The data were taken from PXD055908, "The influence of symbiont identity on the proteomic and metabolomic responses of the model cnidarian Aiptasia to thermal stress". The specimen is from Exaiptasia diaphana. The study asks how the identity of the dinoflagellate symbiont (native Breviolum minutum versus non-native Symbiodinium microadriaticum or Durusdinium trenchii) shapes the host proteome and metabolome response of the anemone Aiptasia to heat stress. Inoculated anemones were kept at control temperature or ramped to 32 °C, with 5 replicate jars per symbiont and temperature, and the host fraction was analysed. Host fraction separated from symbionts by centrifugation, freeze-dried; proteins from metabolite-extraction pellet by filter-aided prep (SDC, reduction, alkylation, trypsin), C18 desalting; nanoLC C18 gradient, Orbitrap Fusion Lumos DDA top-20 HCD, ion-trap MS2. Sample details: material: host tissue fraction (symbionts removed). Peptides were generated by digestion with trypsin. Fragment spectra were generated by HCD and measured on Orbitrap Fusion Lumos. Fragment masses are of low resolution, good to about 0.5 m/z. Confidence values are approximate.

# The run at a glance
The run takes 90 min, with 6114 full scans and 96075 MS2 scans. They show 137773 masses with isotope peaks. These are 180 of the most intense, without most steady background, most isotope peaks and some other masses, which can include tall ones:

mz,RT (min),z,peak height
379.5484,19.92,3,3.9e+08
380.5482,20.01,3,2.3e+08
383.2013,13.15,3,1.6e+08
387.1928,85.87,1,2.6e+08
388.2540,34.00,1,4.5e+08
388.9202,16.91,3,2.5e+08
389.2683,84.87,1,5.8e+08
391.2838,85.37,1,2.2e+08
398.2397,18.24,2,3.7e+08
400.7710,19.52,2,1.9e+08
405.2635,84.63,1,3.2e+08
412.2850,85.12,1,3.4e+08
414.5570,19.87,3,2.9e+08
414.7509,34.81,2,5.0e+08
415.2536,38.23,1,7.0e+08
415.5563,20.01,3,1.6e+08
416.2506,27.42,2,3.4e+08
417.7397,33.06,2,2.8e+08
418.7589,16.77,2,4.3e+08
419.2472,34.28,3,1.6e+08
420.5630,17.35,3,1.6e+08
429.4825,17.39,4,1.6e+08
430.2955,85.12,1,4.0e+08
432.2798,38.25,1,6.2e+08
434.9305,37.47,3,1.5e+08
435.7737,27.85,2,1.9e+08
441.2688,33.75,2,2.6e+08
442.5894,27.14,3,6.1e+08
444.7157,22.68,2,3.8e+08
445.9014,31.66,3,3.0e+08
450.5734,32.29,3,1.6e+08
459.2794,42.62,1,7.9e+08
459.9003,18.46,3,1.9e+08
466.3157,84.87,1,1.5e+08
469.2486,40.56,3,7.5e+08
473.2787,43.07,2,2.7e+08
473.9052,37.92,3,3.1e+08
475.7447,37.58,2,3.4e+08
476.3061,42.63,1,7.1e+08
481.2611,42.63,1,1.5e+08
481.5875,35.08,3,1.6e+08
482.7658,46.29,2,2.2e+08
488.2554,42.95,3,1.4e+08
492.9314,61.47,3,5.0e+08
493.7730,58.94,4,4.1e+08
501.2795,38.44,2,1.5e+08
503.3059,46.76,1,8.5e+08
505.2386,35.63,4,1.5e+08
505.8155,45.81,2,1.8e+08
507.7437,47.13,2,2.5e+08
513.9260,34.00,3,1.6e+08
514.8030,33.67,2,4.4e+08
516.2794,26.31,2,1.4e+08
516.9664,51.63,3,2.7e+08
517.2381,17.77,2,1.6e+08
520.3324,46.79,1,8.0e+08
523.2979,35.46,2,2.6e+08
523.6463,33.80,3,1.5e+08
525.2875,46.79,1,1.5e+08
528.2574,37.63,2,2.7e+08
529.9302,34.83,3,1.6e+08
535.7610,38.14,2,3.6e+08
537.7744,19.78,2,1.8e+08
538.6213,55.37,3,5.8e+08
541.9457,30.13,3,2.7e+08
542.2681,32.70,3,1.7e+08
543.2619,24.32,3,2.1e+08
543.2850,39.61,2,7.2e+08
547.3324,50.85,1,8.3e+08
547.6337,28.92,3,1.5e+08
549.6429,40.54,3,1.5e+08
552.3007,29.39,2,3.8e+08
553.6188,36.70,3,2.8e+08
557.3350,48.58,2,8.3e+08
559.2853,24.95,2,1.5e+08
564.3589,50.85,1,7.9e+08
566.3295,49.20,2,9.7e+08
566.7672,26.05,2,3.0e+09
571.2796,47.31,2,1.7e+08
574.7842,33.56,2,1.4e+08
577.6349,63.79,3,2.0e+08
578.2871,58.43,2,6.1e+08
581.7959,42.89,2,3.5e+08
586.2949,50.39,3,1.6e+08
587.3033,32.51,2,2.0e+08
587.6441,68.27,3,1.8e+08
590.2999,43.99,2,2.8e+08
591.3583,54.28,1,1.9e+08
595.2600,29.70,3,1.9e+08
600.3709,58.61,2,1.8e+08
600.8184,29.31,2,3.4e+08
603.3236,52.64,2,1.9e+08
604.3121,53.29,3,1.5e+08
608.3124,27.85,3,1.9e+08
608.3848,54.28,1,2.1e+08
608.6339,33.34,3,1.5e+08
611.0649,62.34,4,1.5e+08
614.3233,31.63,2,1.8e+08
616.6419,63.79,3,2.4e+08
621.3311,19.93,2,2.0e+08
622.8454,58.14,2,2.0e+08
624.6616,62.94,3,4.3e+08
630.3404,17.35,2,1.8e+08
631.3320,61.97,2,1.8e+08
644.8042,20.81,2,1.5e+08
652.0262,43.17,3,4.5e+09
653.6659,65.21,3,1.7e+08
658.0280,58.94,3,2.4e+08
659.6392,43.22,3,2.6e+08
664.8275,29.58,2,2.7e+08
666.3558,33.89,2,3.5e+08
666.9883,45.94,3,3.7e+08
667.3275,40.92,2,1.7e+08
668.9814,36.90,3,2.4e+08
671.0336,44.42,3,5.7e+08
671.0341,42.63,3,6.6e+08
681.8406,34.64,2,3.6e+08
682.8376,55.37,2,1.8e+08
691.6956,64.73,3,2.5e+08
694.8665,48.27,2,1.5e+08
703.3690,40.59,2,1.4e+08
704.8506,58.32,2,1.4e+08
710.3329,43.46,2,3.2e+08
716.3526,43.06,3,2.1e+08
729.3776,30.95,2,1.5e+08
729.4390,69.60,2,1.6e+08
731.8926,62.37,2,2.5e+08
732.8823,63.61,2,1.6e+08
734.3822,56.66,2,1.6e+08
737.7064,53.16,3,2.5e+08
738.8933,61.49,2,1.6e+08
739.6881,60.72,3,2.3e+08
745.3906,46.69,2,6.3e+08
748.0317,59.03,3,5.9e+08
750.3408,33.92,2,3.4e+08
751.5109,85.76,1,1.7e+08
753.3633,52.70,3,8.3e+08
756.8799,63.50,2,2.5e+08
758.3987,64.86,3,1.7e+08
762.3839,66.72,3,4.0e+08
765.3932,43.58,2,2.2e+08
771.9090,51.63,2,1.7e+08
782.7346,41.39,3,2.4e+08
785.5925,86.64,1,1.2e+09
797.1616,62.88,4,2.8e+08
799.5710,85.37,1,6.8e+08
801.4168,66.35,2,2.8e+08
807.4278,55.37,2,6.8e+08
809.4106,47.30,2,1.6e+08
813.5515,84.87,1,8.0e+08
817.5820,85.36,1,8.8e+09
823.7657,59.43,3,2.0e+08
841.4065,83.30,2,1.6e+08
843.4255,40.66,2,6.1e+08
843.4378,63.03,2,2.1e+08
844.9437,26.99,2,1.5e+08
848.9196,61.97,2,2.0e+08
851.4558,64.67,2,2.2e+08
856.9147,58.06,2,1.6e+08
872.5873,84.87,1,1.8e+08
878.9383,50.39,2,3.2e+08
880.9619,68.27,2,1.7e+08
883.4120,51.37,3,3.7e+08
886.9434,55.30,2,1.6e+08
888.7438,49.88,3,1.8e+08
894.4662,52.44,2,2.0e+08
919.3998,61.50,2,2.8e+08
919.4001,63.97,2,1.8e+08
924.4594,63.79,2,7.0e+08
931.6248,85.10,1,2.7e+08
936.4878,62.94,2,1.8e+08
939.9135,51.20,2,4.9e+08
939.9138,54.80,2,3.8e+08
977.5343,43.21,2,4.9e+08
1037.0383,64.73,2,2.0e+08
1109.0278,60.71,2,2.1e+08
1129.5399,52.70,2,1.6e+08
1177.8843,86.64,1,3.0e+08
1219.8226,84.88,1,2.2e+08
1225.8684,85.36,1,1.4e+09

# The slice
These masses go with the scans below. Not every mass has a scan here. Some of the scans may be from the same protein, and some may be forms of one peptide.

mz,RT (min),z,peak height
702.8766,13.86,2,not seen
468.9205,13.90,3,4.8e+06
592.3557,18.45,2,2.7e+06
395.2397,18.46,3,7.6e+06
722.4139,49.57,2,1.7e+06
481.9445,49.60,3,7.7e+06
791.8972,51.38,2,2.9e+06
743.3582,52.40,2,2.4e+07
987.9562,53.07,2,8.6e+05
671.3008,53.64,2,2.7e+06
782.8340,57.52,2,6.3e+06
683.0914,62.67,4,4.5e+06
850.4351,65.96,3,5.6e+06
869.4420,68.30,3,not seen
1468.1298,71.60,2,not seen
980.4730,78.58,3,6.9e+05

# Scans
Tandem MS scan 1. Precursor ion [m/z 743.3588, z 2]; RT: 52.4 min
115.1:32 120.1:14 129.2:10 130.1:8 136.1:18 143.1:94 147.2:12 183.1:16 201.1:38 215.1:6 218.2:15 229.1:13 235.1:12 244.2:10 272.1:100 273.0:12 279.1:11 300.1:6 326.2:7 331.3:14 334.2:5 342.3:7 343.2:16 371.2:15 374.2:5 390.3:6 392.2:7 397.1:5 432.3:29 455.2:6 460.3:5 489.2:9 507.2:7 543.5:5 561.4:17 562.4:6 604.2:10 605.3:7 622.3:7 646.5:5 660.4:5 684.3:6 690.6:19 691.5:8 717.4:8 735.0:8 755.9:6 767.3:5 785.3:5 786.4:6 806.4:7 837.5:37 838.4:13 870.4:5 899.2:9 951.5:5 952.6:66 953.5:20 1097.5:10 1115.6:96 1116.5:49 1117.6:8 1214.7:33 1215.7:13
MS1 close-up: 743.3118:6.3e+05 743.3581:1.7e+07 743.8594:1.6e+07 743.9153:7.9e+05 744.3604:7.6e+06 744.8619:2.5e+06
Top hit: AAEVYDFEETLAK
Reliability: 99%
From: Endothelin-converting enzyme 1 (A0A913Y2U5)
Fragment ions:
- 272.1: b3
- 1115.6: y9
- 143.1: b2
- 952.6: y8
- 1116.5: y9 13C
- 201.1: y2-NH3
- 837.5: y7
- 1214.7: y10
- 115.1: a2
- 432.3: y4
- 953.5: y8 13C
- 690.6: y6
- 136.1: imm(Y)
- 561.4: y5
- 343.2: a4
- 371.2: b4
- 218.2: y2
- 120.1: imm(F)
- 331.3: y3
- 838.4: y7 13C
- 1215.7: y10 13C
- 147.2: y1
- 244.2: a3
- 1097.5: y9-H2O
- 129.2: y1-H2O
- 691.5: y6 13C
- 562.4: y5 13C

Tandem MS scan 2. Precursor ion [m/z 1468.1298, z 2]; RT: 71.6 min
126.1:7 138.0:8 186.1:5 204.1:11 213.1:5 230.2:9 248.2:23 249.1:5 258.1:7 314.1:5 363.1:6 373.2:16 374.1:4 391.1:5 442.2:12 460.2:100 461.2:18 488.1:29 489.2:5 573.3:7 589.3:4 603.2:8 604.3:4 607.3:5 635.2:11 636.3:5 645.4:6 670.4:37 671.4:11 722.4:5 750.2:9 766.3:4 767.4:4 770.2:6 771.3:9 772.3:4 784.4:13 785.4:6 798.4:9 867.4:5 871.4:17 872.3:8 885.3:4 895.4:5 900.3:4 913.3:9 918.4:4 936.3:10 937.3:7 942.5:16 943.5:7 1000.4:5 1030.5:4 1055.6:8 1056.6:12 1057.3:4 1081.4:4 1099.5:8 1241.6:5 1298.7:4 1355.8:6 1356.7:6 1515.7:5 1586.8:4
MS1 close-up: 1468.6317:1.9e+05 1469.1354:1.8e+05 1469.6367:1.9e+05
Top hit: SVDPC[Carbamidomethyl]DDFYSYAC[Carbamidomethyl]GGWLASNPIPDTK
Reliability: 99%
From: Endothelin-converting enzyme 1 (A0A913Y2U5)
Fragment ions:
- 460.2: y4
- 670.4: y6
- 248.2: y2
- 461.2: y4 13C
- 871.4: y8
- 942.5: y9
- 784.4: y7
- 442.2: y4-H2O
- 671.4: y6 13C
- 936.3: b8
- 771.3: b7-H2O
- 230.2: y2-H2O
- 872.3: y8 13C
- 1055.6: y10
- 1099.5: b9
- 573.3: y5
- 943.5: y9 13C
- 937.3: b8 13C
- 1355.8: y13
- 785.4: y7 13C
- 1356.7: y13 13C
- 363.1: y3
- 1515.7: y14
- 1000.4: y18 2+
- 1241.6: y11
- 1298.7: y12
- 1586.8: y15
- 1081.4: b9-H2O
- 766.3: y7-H2O
- 918.4: b8-H2O

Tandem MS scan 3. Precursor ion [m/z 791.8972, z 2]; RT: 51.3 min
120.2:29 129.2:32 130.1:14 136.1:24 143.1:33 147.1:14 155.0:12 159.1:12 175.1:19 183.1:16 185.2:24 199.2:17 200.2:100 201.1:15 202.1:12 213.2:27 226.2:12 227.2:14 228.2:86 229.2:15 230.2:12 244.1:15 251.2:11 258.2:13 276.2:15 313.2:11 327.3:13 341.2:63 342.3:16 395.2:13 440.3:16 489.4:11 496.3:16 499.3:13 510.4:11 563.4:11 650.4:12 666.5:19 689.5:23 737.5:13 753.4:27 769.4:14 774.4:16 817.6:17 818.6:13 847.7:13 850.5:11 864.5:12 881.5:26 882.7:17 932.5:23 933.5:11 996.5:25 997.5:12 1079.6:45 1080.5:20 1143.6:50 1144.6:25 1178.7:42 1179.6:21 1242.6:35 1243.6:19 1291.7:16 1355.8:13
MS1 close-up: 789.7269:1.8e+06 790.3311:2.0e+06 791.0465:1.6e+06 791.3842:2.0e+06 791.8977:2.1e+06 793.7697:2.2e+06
Top hit: NIIVFDQSGLSM[Oxidation]SR
Reliability: 99%
From: Endothelin-converting enzyme 1 (A0A913Y2U5)
Fragment ions:
- 200.2: a2
- 228.2: b2
- 341.2: b3
- 1143.6: y10
- 1242.6: y11
- 120.2: imm(F)
- 753.4: y7
- 881.5: y8
- 996.5: y9
- 1144.6: y10 13C
- 175.1: y1
- 1243.6: y11 13C
- 666.5: y6
- 882.7: y8 13C
- 440.3: b4
- 496.3: y4
- 1355.8: y12
- 864.5: y8-NH3
- 997.5: y9 13C
- 313.2: a3

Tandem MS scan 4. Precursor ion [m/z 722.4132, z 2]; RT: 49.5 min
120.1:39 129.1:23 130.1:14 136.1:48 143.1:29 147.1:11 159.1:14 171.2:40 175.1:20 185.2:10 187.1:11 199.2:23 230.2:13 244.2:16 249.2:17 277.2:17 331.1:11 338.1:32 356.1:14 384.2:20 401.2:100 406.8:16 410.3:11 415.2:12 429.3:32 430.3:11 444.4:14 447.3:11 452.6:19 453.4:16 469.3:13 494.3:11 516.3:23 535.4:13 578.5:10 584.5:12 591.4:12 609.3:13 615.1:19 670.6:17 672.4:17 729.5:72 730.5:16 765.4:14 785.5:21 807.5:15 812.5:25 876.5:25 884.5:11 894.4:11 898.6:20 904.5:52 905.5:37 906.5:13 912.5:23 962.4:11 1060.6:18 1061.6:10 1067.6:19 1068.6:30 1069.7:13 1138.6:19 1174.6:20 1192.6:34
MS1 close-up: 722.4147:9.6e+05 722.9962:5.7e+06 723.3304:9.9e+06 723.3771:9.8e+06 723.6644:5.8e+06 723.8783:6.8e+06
Top hit: EFVGLLDLKPGQK
Reliability: 85%
Not ruled out: another sequence or form (15%)
From: phosphoethanolamine N-methyltransferase (A0A913X7V0)
Fragment ions:
- 120.1: imm(F)
- 429.3: y4
- 1068.6: y10
- 129.1: y1-H2O
- 785.5: y7
- 898.6: y8
- 249.2: a2
- 670.6: y6
- 277.2: b2
- 1069.7: y10 13C
- 415.2: b4-H2O
- 584.5: y11 2+
- 147.1: y1
- 430.3: y4 13C

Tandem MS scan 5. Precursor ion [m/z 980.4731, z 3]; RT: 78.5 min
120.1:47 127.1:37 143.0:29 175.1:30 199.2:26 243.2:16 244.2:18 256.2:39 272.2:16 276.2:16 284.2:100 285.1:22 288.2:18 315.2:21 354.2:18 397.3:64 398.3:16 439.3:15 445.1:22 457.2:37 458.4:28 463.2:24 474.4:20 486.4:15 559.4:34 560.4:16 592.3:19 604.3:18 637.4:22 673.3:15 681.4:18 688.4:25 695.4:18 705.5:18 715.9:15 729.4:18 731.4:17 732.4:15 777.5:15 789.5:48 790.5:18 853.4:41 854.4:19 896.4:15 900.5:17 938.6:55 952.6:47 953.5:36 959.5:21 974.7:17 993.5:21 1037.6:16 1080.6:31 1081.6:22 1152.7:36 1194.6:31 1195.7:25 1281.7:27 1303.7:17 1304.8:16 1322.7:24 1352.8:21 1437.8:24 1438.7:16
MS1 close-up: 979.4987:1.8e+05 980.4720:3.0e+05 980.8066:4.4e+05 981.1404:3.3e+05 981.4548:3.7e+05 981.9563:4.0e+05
Top hit: [Carbamidomethyl]-PELPTEEFQNFLDQNQYTETGILR
Reliability: 65%
Not ruled out: PE[Carbamidomethyl]LPTEEFQNFLDQNQYTETGILR (10%); another sequence or form (25%)
From: phosphoethanolamine N-methyltransferase (A0A913X7V0), if the peptide is right
Fragment ions (best match):
- 284.2: b2
- 397.3: b3
- 789.5: y7
- 952.6: y8
- 120.1: imm(F)
- 853.4: b7
- 256.2: a2
- 127.1: a1
- 953.5: y8 13C
- 559.4: y5
- 1194.6: y10
- 1080.6: y9
- 175.1: y1
- 458.4: y4
- 1195.7: y10 13C
- 688.4: y6
- 1437.8: y12
- 1322.7: y11
- 1081.6: y9 13C
- 854.4: b7 13C
- 288.2: y2
- 790.5: y7 13C
- 695.4: b11 2+
- 974.7: precursor-H2O 3+
- 1438.7: y12 13C
- 560.4: y5 13C
- 398.3: b3 13C

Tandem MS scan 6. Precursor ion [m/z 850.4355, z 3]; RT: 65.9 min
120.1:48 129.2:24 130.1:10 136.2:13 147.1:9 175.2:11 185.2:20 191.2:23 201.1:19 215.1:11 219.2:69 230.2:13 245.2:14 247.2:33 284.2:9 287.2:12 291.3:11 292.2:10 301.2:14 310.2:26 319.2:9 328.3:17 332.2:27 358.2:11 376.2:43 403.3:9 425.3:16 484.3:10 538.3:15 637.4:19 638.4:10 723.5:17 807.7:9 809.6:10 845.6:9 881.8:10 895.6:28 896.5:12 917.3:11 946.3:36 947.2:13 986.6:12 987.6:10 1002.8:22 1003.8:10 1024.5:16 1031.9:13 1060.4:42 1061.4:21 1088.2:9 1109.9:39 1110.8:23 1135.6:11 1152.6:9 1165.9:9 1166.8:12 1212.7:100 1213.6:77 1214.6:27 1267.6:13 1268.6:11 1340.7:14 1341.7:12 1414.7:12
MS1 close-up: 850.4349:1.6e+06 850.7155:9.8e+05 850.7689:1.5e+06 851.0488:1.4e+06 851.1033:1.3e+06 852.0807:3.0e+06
Top hit: FAIVDITTANYKPESFDVIYSR
Reliability: 99%
From: phosphoethanolamine N-methyltransferase (A0A913X7V0)
Fragment ions:
- 1212.7: y10
- 1213.6: y10 13C
- 219.2: b2
- 120.1: imm(F)
- 1060.4: y18 2+
- 1109.9: y19 2+
- 946.3: y16 2+
- 895.6: y15 2+
- 332.2: b3
- 191.2: a2
- 1002.8: y17 2+
- 201.1: b2-H2O
- 637.4: y5
- 425.3: y3
- 538.3: y4
- 245.2: y2-NH3
- 1340.7: y11
- 136.2: imm(Y)
- 1341.7: y11 13C
- 986.6: y8
- 175.2: y1
- 638.4: y5 13C
- 809.6: y13 2+
- 403.3: a4

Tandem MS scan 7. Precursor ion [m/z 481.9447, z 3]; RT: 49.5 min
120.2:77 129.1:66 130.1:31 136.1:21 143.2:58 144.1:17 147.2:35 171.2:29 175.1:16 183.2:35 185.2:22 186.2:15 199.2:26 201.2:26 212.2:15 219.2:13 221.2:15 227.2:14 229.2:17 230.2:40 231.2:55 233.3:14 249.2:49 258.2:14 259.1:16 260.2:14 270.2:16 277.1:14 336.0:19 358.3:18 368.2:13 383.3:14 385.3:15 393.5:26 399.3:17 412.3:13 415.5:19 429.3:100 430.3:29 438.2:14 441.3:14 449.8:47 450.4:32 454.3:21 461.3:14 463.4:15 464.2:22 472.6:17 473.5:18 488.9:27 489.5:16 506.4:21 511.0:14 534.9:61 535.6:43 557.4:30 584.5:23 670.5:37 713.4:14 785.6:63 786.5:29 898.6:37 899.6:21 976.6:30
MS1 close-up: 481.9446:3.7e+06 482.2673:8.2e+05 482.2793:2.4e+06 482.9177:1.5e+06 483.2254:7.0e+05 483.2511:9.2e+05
Same neutral mass as scan 4, at another charge and at about the same time. Recurring here: that scan's b2, y1, y4, y6, y7, y8 and y11 2+.
Top hit: EFVGLLDLKPGQK
Reliability: 99%
From: phosphoethanolamine N-methyltransferase (A0A913X7V0)
Fragment ions:
- 429.3: y4
- 120.2: imm(F)
- 129.1: y1-H2O
- 785.6: y7
- 534.9: y10 2+
- 249.2: a2
- 449.8: y8 2+
- 898.6: y8
- 670.5: y6
- 147.2: y1
- 557.4: y5
- 430.3: y4 13C
- 786.5: y7 13C
- 393.5: y7 2+
- 584.5: y11 2+
- 506.4: y9 2+
- 899.6: y8 13C
- 336.0: y6 2+
- 358.3: b3-H2O
- 259.1: b2-H2O
- 277.1: b2
- 258.2: y2-NH3
- 412.3: y4-NH3

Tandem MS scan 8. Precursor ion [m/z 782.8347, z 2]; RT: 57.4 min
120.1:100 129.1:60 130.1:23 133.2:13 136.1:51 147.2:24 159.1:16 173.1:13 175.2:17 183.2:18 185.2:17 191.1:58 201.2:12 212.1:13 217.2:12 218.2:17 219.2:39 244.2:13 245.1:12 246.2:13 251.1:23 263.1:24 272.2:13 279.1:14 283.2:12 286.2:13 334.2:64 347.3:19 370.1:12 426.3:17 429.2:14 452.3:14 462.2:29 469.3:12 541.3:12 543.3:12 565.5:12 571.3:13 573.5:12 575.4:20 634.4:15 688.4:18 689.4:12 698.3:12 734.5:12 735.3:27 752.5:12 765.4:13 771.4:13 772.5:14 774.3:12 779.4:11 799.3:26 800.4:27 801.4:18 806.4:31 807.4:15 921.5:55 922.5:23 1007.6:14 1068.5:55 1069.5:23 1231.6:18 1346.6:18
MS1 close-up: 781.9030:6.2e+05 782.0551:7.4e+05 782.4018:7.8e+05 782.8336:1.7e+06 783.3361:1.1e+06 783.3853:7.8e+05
Top hit: AFDYFDAC[Carbamidomethyl]IDEAK
Reliability: 99%
From: Endothelin-converting enzyme 1 (A0A913Y2U5)
Fragment ions:
- 120.1: imm(F)
- 334.2: b3
- 129.1: y1-H2O
- 191.1: a2
- 921.5: y8
- 1068.5: y9
- 136.1: imm(Y)
- 219.2: b2
- 806.4: y7
- 462.2: y4
- 735.3: y6
- 147.2: y1
- 922.5: y8 13C
- 1069.5: y9 13C
- 575.4: y5
- 347.3: y3
- 1231.6: y10
- 1346.6: y11
- 218.2: y2
- 807.4: y7 13C
- 201.2: b2-H2O or y2-NH3
- 469.3: a4

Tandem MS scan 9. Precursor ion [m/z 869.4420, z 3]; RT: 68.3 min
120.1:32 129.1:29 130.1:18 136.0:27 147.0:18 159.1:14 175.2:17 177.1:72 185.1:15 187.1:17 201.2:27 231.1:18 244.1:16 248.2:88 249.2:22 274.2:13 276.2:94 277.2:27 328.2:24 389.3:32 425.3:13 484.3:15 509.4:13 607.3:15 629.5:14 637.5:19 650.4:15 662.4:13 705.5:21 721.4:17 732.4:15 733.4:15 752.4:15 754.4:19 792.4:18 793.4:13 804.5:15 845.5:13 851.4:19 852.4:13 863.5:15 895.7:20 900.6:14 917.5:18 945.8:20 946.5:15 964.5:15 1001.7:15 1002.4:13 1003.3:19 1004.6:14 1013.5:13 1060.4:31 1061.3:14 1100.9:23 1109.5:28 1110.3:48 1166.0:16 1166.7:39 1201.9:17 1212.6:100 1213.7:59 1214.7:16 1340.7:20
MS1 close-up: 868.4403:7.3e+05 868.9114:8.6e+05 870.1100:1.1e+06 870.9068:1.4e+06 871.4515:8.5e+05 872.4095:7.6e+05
Compared with scan 6, this peptide measures about 57.02 Da heavier. Shared peaks include that scan's y3, y5, y10, y11, y15 2+, y17 2+, y18 2+ and y19 2+. Moved by the same mass: that scan's b2 to 276.2, b3 to 389.3.
Top hit: [Carbamidomethyl]-FAIVDITTANYKPESFDVIYSR
Reliability: 80%
Not ruled out: another sequence or form (20%)
From: phosphoethanolamine N-methyltransferase (A0A913X7V0), if the peptide is right
Fragment ions:
- 1212.6: y10
- 276.2: b2
- 248.2: a2
- 177.1: a1
- 1213.7: y10 13C
- 389.3: b3
- 120.1: imm(F)
- 1060.4: y18 2+
- 1109.5: y19 2+
- 136.0: imm(Y)
- 1340.7: y11
- 895.7: y15 2+
- 637.5: y5
- 175.2: y1
- 1201.9: y21 2+
- 752.4: y6
- 863.5: precursor-H2O 3+
- 900.6: b8-H2O
- 1002.4: y17 2+
- 425.3: y3

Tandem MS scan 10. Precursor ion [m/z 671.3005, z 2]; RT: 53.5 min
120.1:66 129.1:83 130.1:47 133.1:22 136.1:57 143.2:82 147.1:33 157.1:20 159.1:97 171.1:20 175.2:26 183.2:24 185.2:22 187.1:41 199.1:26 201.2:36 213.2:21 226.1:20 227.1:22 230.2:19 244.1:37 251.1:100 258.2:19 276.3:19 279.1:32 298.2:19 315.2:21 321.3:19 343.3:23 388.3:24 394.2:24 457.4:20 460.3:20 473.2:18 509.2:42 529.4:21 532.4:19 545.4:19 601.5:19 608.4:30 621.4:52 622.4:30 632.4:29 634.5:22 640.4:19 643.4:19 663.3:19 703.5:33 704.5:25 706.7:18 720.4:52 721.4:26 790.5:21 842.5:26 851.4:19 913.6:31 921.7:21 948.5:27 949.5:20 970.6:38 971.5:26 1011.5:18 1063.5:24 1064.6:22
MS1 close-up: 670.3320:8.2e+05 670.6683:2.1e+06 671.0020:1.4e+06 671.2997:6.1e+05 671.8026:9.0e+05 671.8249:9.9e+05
Top hit: DYDDIVGGWSSK
Reliability: 99%
From: phosphoethanolamine N-methyltransferase (A0A913X7V0)
Fragment ions:
- 251.1: a2
- 159.1: imm(W)
- 129.1: y1-H2O
- 136.1: imm(Y)
- 720.4: y7
- 621.4: y6
- 509.2: b4
- 147.1: y1
- 279.1: b2
- 948.5: y9
- 1063.5: y10
- 394.2: b3
- 949.5: y9 13C
- 321.3: y3
- 532.4: y10 2+

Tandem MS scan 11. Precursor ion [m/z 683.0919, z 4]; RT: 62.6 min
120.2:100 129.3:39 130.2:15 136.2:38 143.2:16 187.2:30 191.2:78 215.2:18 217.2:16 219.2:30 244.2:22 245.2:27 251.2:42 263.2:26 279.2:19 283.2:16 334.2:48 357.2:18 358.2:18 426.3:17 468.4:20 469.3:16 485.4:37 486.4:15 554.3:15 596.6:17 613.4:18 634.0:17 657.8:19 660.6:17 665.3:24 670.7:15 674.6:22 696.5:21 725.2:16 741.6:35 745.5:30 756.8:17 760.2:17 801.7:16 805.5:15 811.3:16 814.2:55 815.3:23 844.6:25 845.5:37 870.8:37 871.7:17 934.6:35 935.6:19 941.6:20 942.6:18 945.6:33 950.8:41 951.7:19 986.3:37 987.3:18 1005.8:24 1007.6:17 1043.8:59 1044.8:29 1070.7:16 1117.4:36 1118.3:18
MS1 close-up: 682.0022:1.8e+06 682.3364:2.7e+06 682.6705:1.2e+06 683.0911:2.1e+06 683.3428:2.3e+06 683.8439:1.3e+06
Top hit: AFDYFDAC[Carbamidomethyl]IDEAKIESLGAKPLQK
Reliability: 99%
From: Endothelin-converting enzyme 1 (A0A913Y2U5)
Fragment ions:
- 120.2: imm(F)
- 191.2: a2
- 1043.8: y19 2+
- 814.2: y15 2+
- 334.2: b3
- 950.8: y17 2+
- 129.3: y1-H2O
- 136.2: imm(Y)
- 986.3: y18 2+
- 485.4: y4
- 870.8: y16 2+
- 1117.4: y20 2+
- 741.6: y7
- 745.5: y20 3+
- 219.2: b2
- 941.6: y9
- 468.4: y4-NH3
- 613.4: y5
- 756.8: y14 2+
- 1070.7: y10
- 486.4: y4 13C

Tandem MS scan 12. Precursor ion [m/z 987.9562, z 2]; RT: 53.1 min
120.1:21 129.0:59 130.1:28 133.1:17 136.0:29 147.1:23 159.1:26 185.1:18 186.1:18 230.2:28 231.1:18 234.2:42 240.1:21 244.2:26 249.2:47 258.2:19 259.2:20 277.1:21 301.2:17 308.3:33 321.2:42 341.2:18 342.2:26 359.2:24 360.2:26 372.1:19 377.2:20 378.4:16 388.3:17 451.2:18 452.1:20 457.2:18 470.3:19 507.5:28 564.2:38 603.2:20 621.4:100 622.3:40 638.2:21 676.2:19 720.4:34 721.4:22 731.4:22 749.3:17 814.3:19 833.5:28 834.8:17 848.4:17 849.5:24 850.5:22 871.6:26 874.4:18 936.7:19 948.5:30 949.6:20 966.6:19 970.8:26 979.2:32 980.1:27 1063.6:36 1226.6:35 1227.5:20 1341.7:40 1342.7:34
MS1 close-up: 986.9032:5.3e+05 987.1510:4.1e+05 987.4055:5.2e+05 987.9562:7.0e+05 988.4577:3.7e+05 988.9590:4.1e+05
Against scan 10, the neutral mass is about 633.31 Da heavier. Recurring here: that scan's y1, y3, y6, y7, y9 and y10.
Top hit: EFTQKDYDDIVGGWSSK
Reliability: 99%
From: phosphoethanolamine N-methyltransferase (A0A913X7V0)
Fragment ions:
- 621.4: y6
- 129.0: y1-H2O
- 249.2: a2
- 234.2: y2
- 321.2: y3
- 622.3: y6 13C
- 1341.7: y12
- 564.2: y5
- 1063.6: y10
- 1226.6: y11
- 1342.7: y12 13C
- 720.4: y7
- 979.2: precursor-H2O 2+
- 948.5: y9
- 136.0: imm(Y)
- 833.5: y8
- 507.5: y4
- 360.2: b3-H2O
- 159.1: imm(W)
- 871.6: b15 2+
- 147.1: y1
- 731.4: b6-H2O
- 120.1: imm(F)
- 277.1: b2
- 259.2: b2-H2O
- 949.6: y9 13C
- 1227.5: y11 13C
- 749.3: b6

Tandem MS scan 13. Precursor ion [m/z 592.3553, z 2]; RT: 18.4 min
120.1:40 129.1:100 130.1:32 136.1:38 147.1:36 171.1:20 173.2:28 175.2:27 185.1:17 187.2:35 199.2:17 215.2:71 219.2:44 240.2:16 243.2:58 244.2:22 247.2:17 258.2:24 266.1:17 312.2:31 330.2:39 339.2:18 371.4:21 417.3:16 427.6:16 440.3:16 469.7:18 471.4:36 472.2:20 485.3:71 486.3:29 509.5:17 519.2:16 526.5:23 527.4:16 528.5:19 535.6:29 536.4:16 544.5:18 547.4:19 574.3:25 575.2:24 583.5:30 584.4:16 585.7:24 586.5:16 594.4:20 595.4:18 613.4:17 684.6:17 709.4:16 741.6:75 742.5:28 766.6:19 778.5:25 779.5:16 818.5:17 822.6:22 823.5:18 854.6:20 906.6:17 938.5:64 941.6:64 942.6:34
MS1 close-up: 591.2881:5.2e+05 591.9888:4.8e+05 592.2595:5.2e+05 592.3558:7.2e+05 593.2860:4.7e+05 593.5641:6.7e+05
Relative to scan 11, this peptide measures about 1545.64 Da lighter. Recurring here: scan 11's y4, y5, y7 and y9.
Top hit: IESLGAKPLQK
Reliability: 99%
From: Endothelin-converting enzyme 1 (A0A913Y2U5)
Fragment ions:
- 129.1: y1-H2O
- 741.6: y7
- 215.2: a2
- 485.3: y4
- 941.6: y9
- 243.2: b2
- 330.2: b3
- 147.1: y1
- 471.4: y9 2+
- 942.6: y9 13C
- 312.2: b3-H2O
- 583.5: precursor-H2O 2+
- 486.3: y4 13C
- 742.5: y7 13C
- 778.5: b8-H2O
- 258.2: y2-NH3
- 371.4: y7 2+
- 854.6: y8
- 684.6: y6
- 613.4: y5

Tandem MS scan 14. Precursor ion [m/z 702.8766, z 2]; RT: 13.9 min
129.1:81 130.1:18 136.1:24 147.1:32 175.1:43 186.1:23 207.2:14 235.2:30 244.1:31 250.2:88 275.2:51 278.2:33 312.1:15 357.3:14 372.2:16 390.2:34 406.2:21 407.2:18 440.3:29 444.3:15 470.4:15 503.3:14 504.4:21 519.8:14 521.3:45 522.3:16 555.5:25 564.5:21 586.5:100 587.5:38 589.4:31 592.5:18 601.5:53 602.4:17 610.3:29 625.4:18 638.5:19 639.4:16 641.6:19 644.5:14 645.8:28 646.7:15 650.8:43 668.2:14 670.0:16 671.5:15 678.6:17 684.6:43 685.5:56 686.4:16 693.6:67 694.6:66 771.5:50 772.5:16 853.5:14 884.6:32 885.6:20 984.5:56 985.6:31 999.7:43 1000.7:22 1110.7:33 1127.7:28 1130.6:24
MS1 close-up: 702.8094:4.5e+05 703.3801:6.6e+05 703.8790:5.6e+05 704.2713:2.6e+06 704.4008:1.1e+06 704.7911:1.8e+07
Top hit: NYQDIGKPVDKK
Reliability: 99%
From: Endothelin-converting enzyme 1 (A0A913Y2U5)
Fragment ions:
- 586.5: y5
- 250.2: a2
- 129.1: y1-H2O
- 693.6: precursor-H2O 2+
- 275.2: y2
- 771.5: y7
- 521.3: b4
- 999.7: y9
- 587.5: y5 13C
- 390.2: y3
- 278.2: b2
- 884.6: y8
- 147.1: y1
- 1127.7: y10
- 555.5: y10-H2O 2+
- 1130.6: b10
- 136.1: imm(Y)
- 1000.7: y9 13C
- 564.5: y10 2+
- 406.2: b3
- 504.4: b4-NH3
- 885.6: y8 13C
- 772.5: y7 13C
- 522.3: b4 13C
- 372.2: y3-H2O
- 503.3: b4-H2O

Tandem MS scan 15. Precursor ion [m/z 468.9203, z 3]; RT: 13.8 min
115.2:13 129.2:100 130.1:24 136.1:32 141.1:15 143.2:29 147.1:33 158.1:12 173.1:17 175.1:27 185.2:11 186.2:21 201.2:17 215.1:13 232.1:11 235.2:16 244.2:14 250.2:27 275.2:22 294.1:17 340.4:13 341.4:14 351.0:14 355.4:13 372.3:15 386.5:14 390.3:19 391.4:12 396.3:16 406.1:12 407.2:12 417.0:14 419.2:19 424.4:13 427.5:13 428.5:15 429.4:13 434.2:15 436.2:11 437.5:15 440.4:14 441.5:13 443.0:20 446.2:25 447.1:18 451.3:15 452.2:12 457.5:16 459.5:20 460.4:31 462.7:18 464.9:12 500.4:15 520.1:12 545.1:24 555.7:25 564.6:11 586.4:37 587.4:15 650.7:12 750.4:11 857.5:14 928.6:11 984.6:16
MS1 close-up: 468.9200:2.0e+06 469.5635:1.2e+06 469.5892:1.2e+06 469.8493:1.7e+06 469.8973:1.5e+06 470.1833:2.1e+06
Same neutral mass as scan 14, in a different charge state and at about the same time. Shared peaks include that scan's b3, y1, y2, y3, y5 and y10 2+.
Top hit: NYQDIGKPVDKK
Reliability: 99%
From: Endothelin-converting enzyme 1 (A0A913Y2U5)
Fragment ions:
- 129.2: y1-H2O
- 586.4: y5
- 147.1: y1
- 136.1: imm(Y)
- 250.2: a2
- 275.2: y2
- 443.0: y8 2+
- 390.3: y3
- 500.4: y9 2+
- 587.4: y5 13C
- 372.3: y3-H2O
- 386.5: y7 2+
- 406.1: b3
- 564.6: y10 2+

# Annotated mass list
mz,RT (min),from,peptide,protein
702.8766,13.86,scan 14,NYQDIGKPVDKK,Endothelin-converting enzyme 1 (A0A913Y2U5)
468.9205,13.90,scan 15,NYQDIGKPVDKK,Endothelin-converting enzyme 1 (A0A913Y2U5)
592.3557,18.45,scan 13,IESLGAKPLQK,Endothelin-converting enzyme 1 (A0A913Y2U5)
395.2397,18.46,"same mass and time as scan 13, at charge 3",IESLGAKPLQK,Endothelin-converting enzyme 1 (A0A913Y2U5)
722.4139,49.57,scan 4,EFVGLLDLKPGQK,phosphoethanolamine N-methyltransferase (A0A913X7V0)
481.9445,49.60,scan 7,EFVGLLDLKPGQK,phosphoethanolamine N-methyltransferase (A0A913X7V0)
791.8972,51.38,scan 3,NIIVFDQSGLSM[Oxidation]SR,Endothelin-converting enzyme 1 (A0A913Y2U5)
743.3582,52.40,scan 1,AAEVYDFEETLAK,Endothelin-converting enzyme 1 (A0A913Y2U5)
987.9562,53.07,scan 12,EFTQKDYDDIVGGWSSK,phosphoethanolamine N-methyltransferase (A0A913X7V0)
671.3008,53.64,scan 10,DYDDIVGGWSSK,phosphoethanolamine N-methyltransferase (A0A913X7V0)
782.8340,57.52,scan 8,AFDYFDAC[Carbamidomethyl]IDEAK,Endothelin-converting enzyme 1 (A0A913Y2U5)
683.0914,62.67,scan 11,AFDYFDAC[Carbamidomethyl]IDEAKIESLGAKPLQK,Endothelin-converting enzyme 1 (A0A913Y2U5)
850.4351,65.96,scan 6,FAIVDITTANYKPESFDVIYSR,phosphoethanolamine N-methyltransferase (A0A913X7V0)
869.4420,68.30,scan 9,[Carbamidomethyl]-FAIVDITTANYKPESFDVIYSR (uncertain),"phosphoethanolamine N-methyltransferase (A0A913X7V0), if the peptide is right"
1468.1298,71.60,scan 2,SVDPC[Carbamidomethyl]DDFYSYAC[Carbamidomethyl]GGWLASNPIPDTK,Endothelin-converting enzyme 1 (A0A913Y2U5)
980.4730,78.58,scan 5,[Carbamidomethyl]-PELPTEEFQNFLDQNQYTETGILR (uncertain),"phosphoethanolamine N-methyltransferase (A0A913X7V0), if the peptide is right"

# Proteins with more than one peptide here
- Scans 1, 2, 3, 8, 11, 13, 14 and 15: 7 peptides of Endothelin-converting enzyme 1 (A0A913Y2U5). These scans cover residues 110-135, 174-197, 250-263, 300-312 and 543-554 of its 768 residues.
- Scans 4, 6, 7, 10 and 12: 4 peptides of phosphoethanolamine N-methyltransferase (A0A913X7V0). These scans cover residues 45-57, 108-129 and 230-246 of its 267 residues. Scans 5 and 9 may belong here too.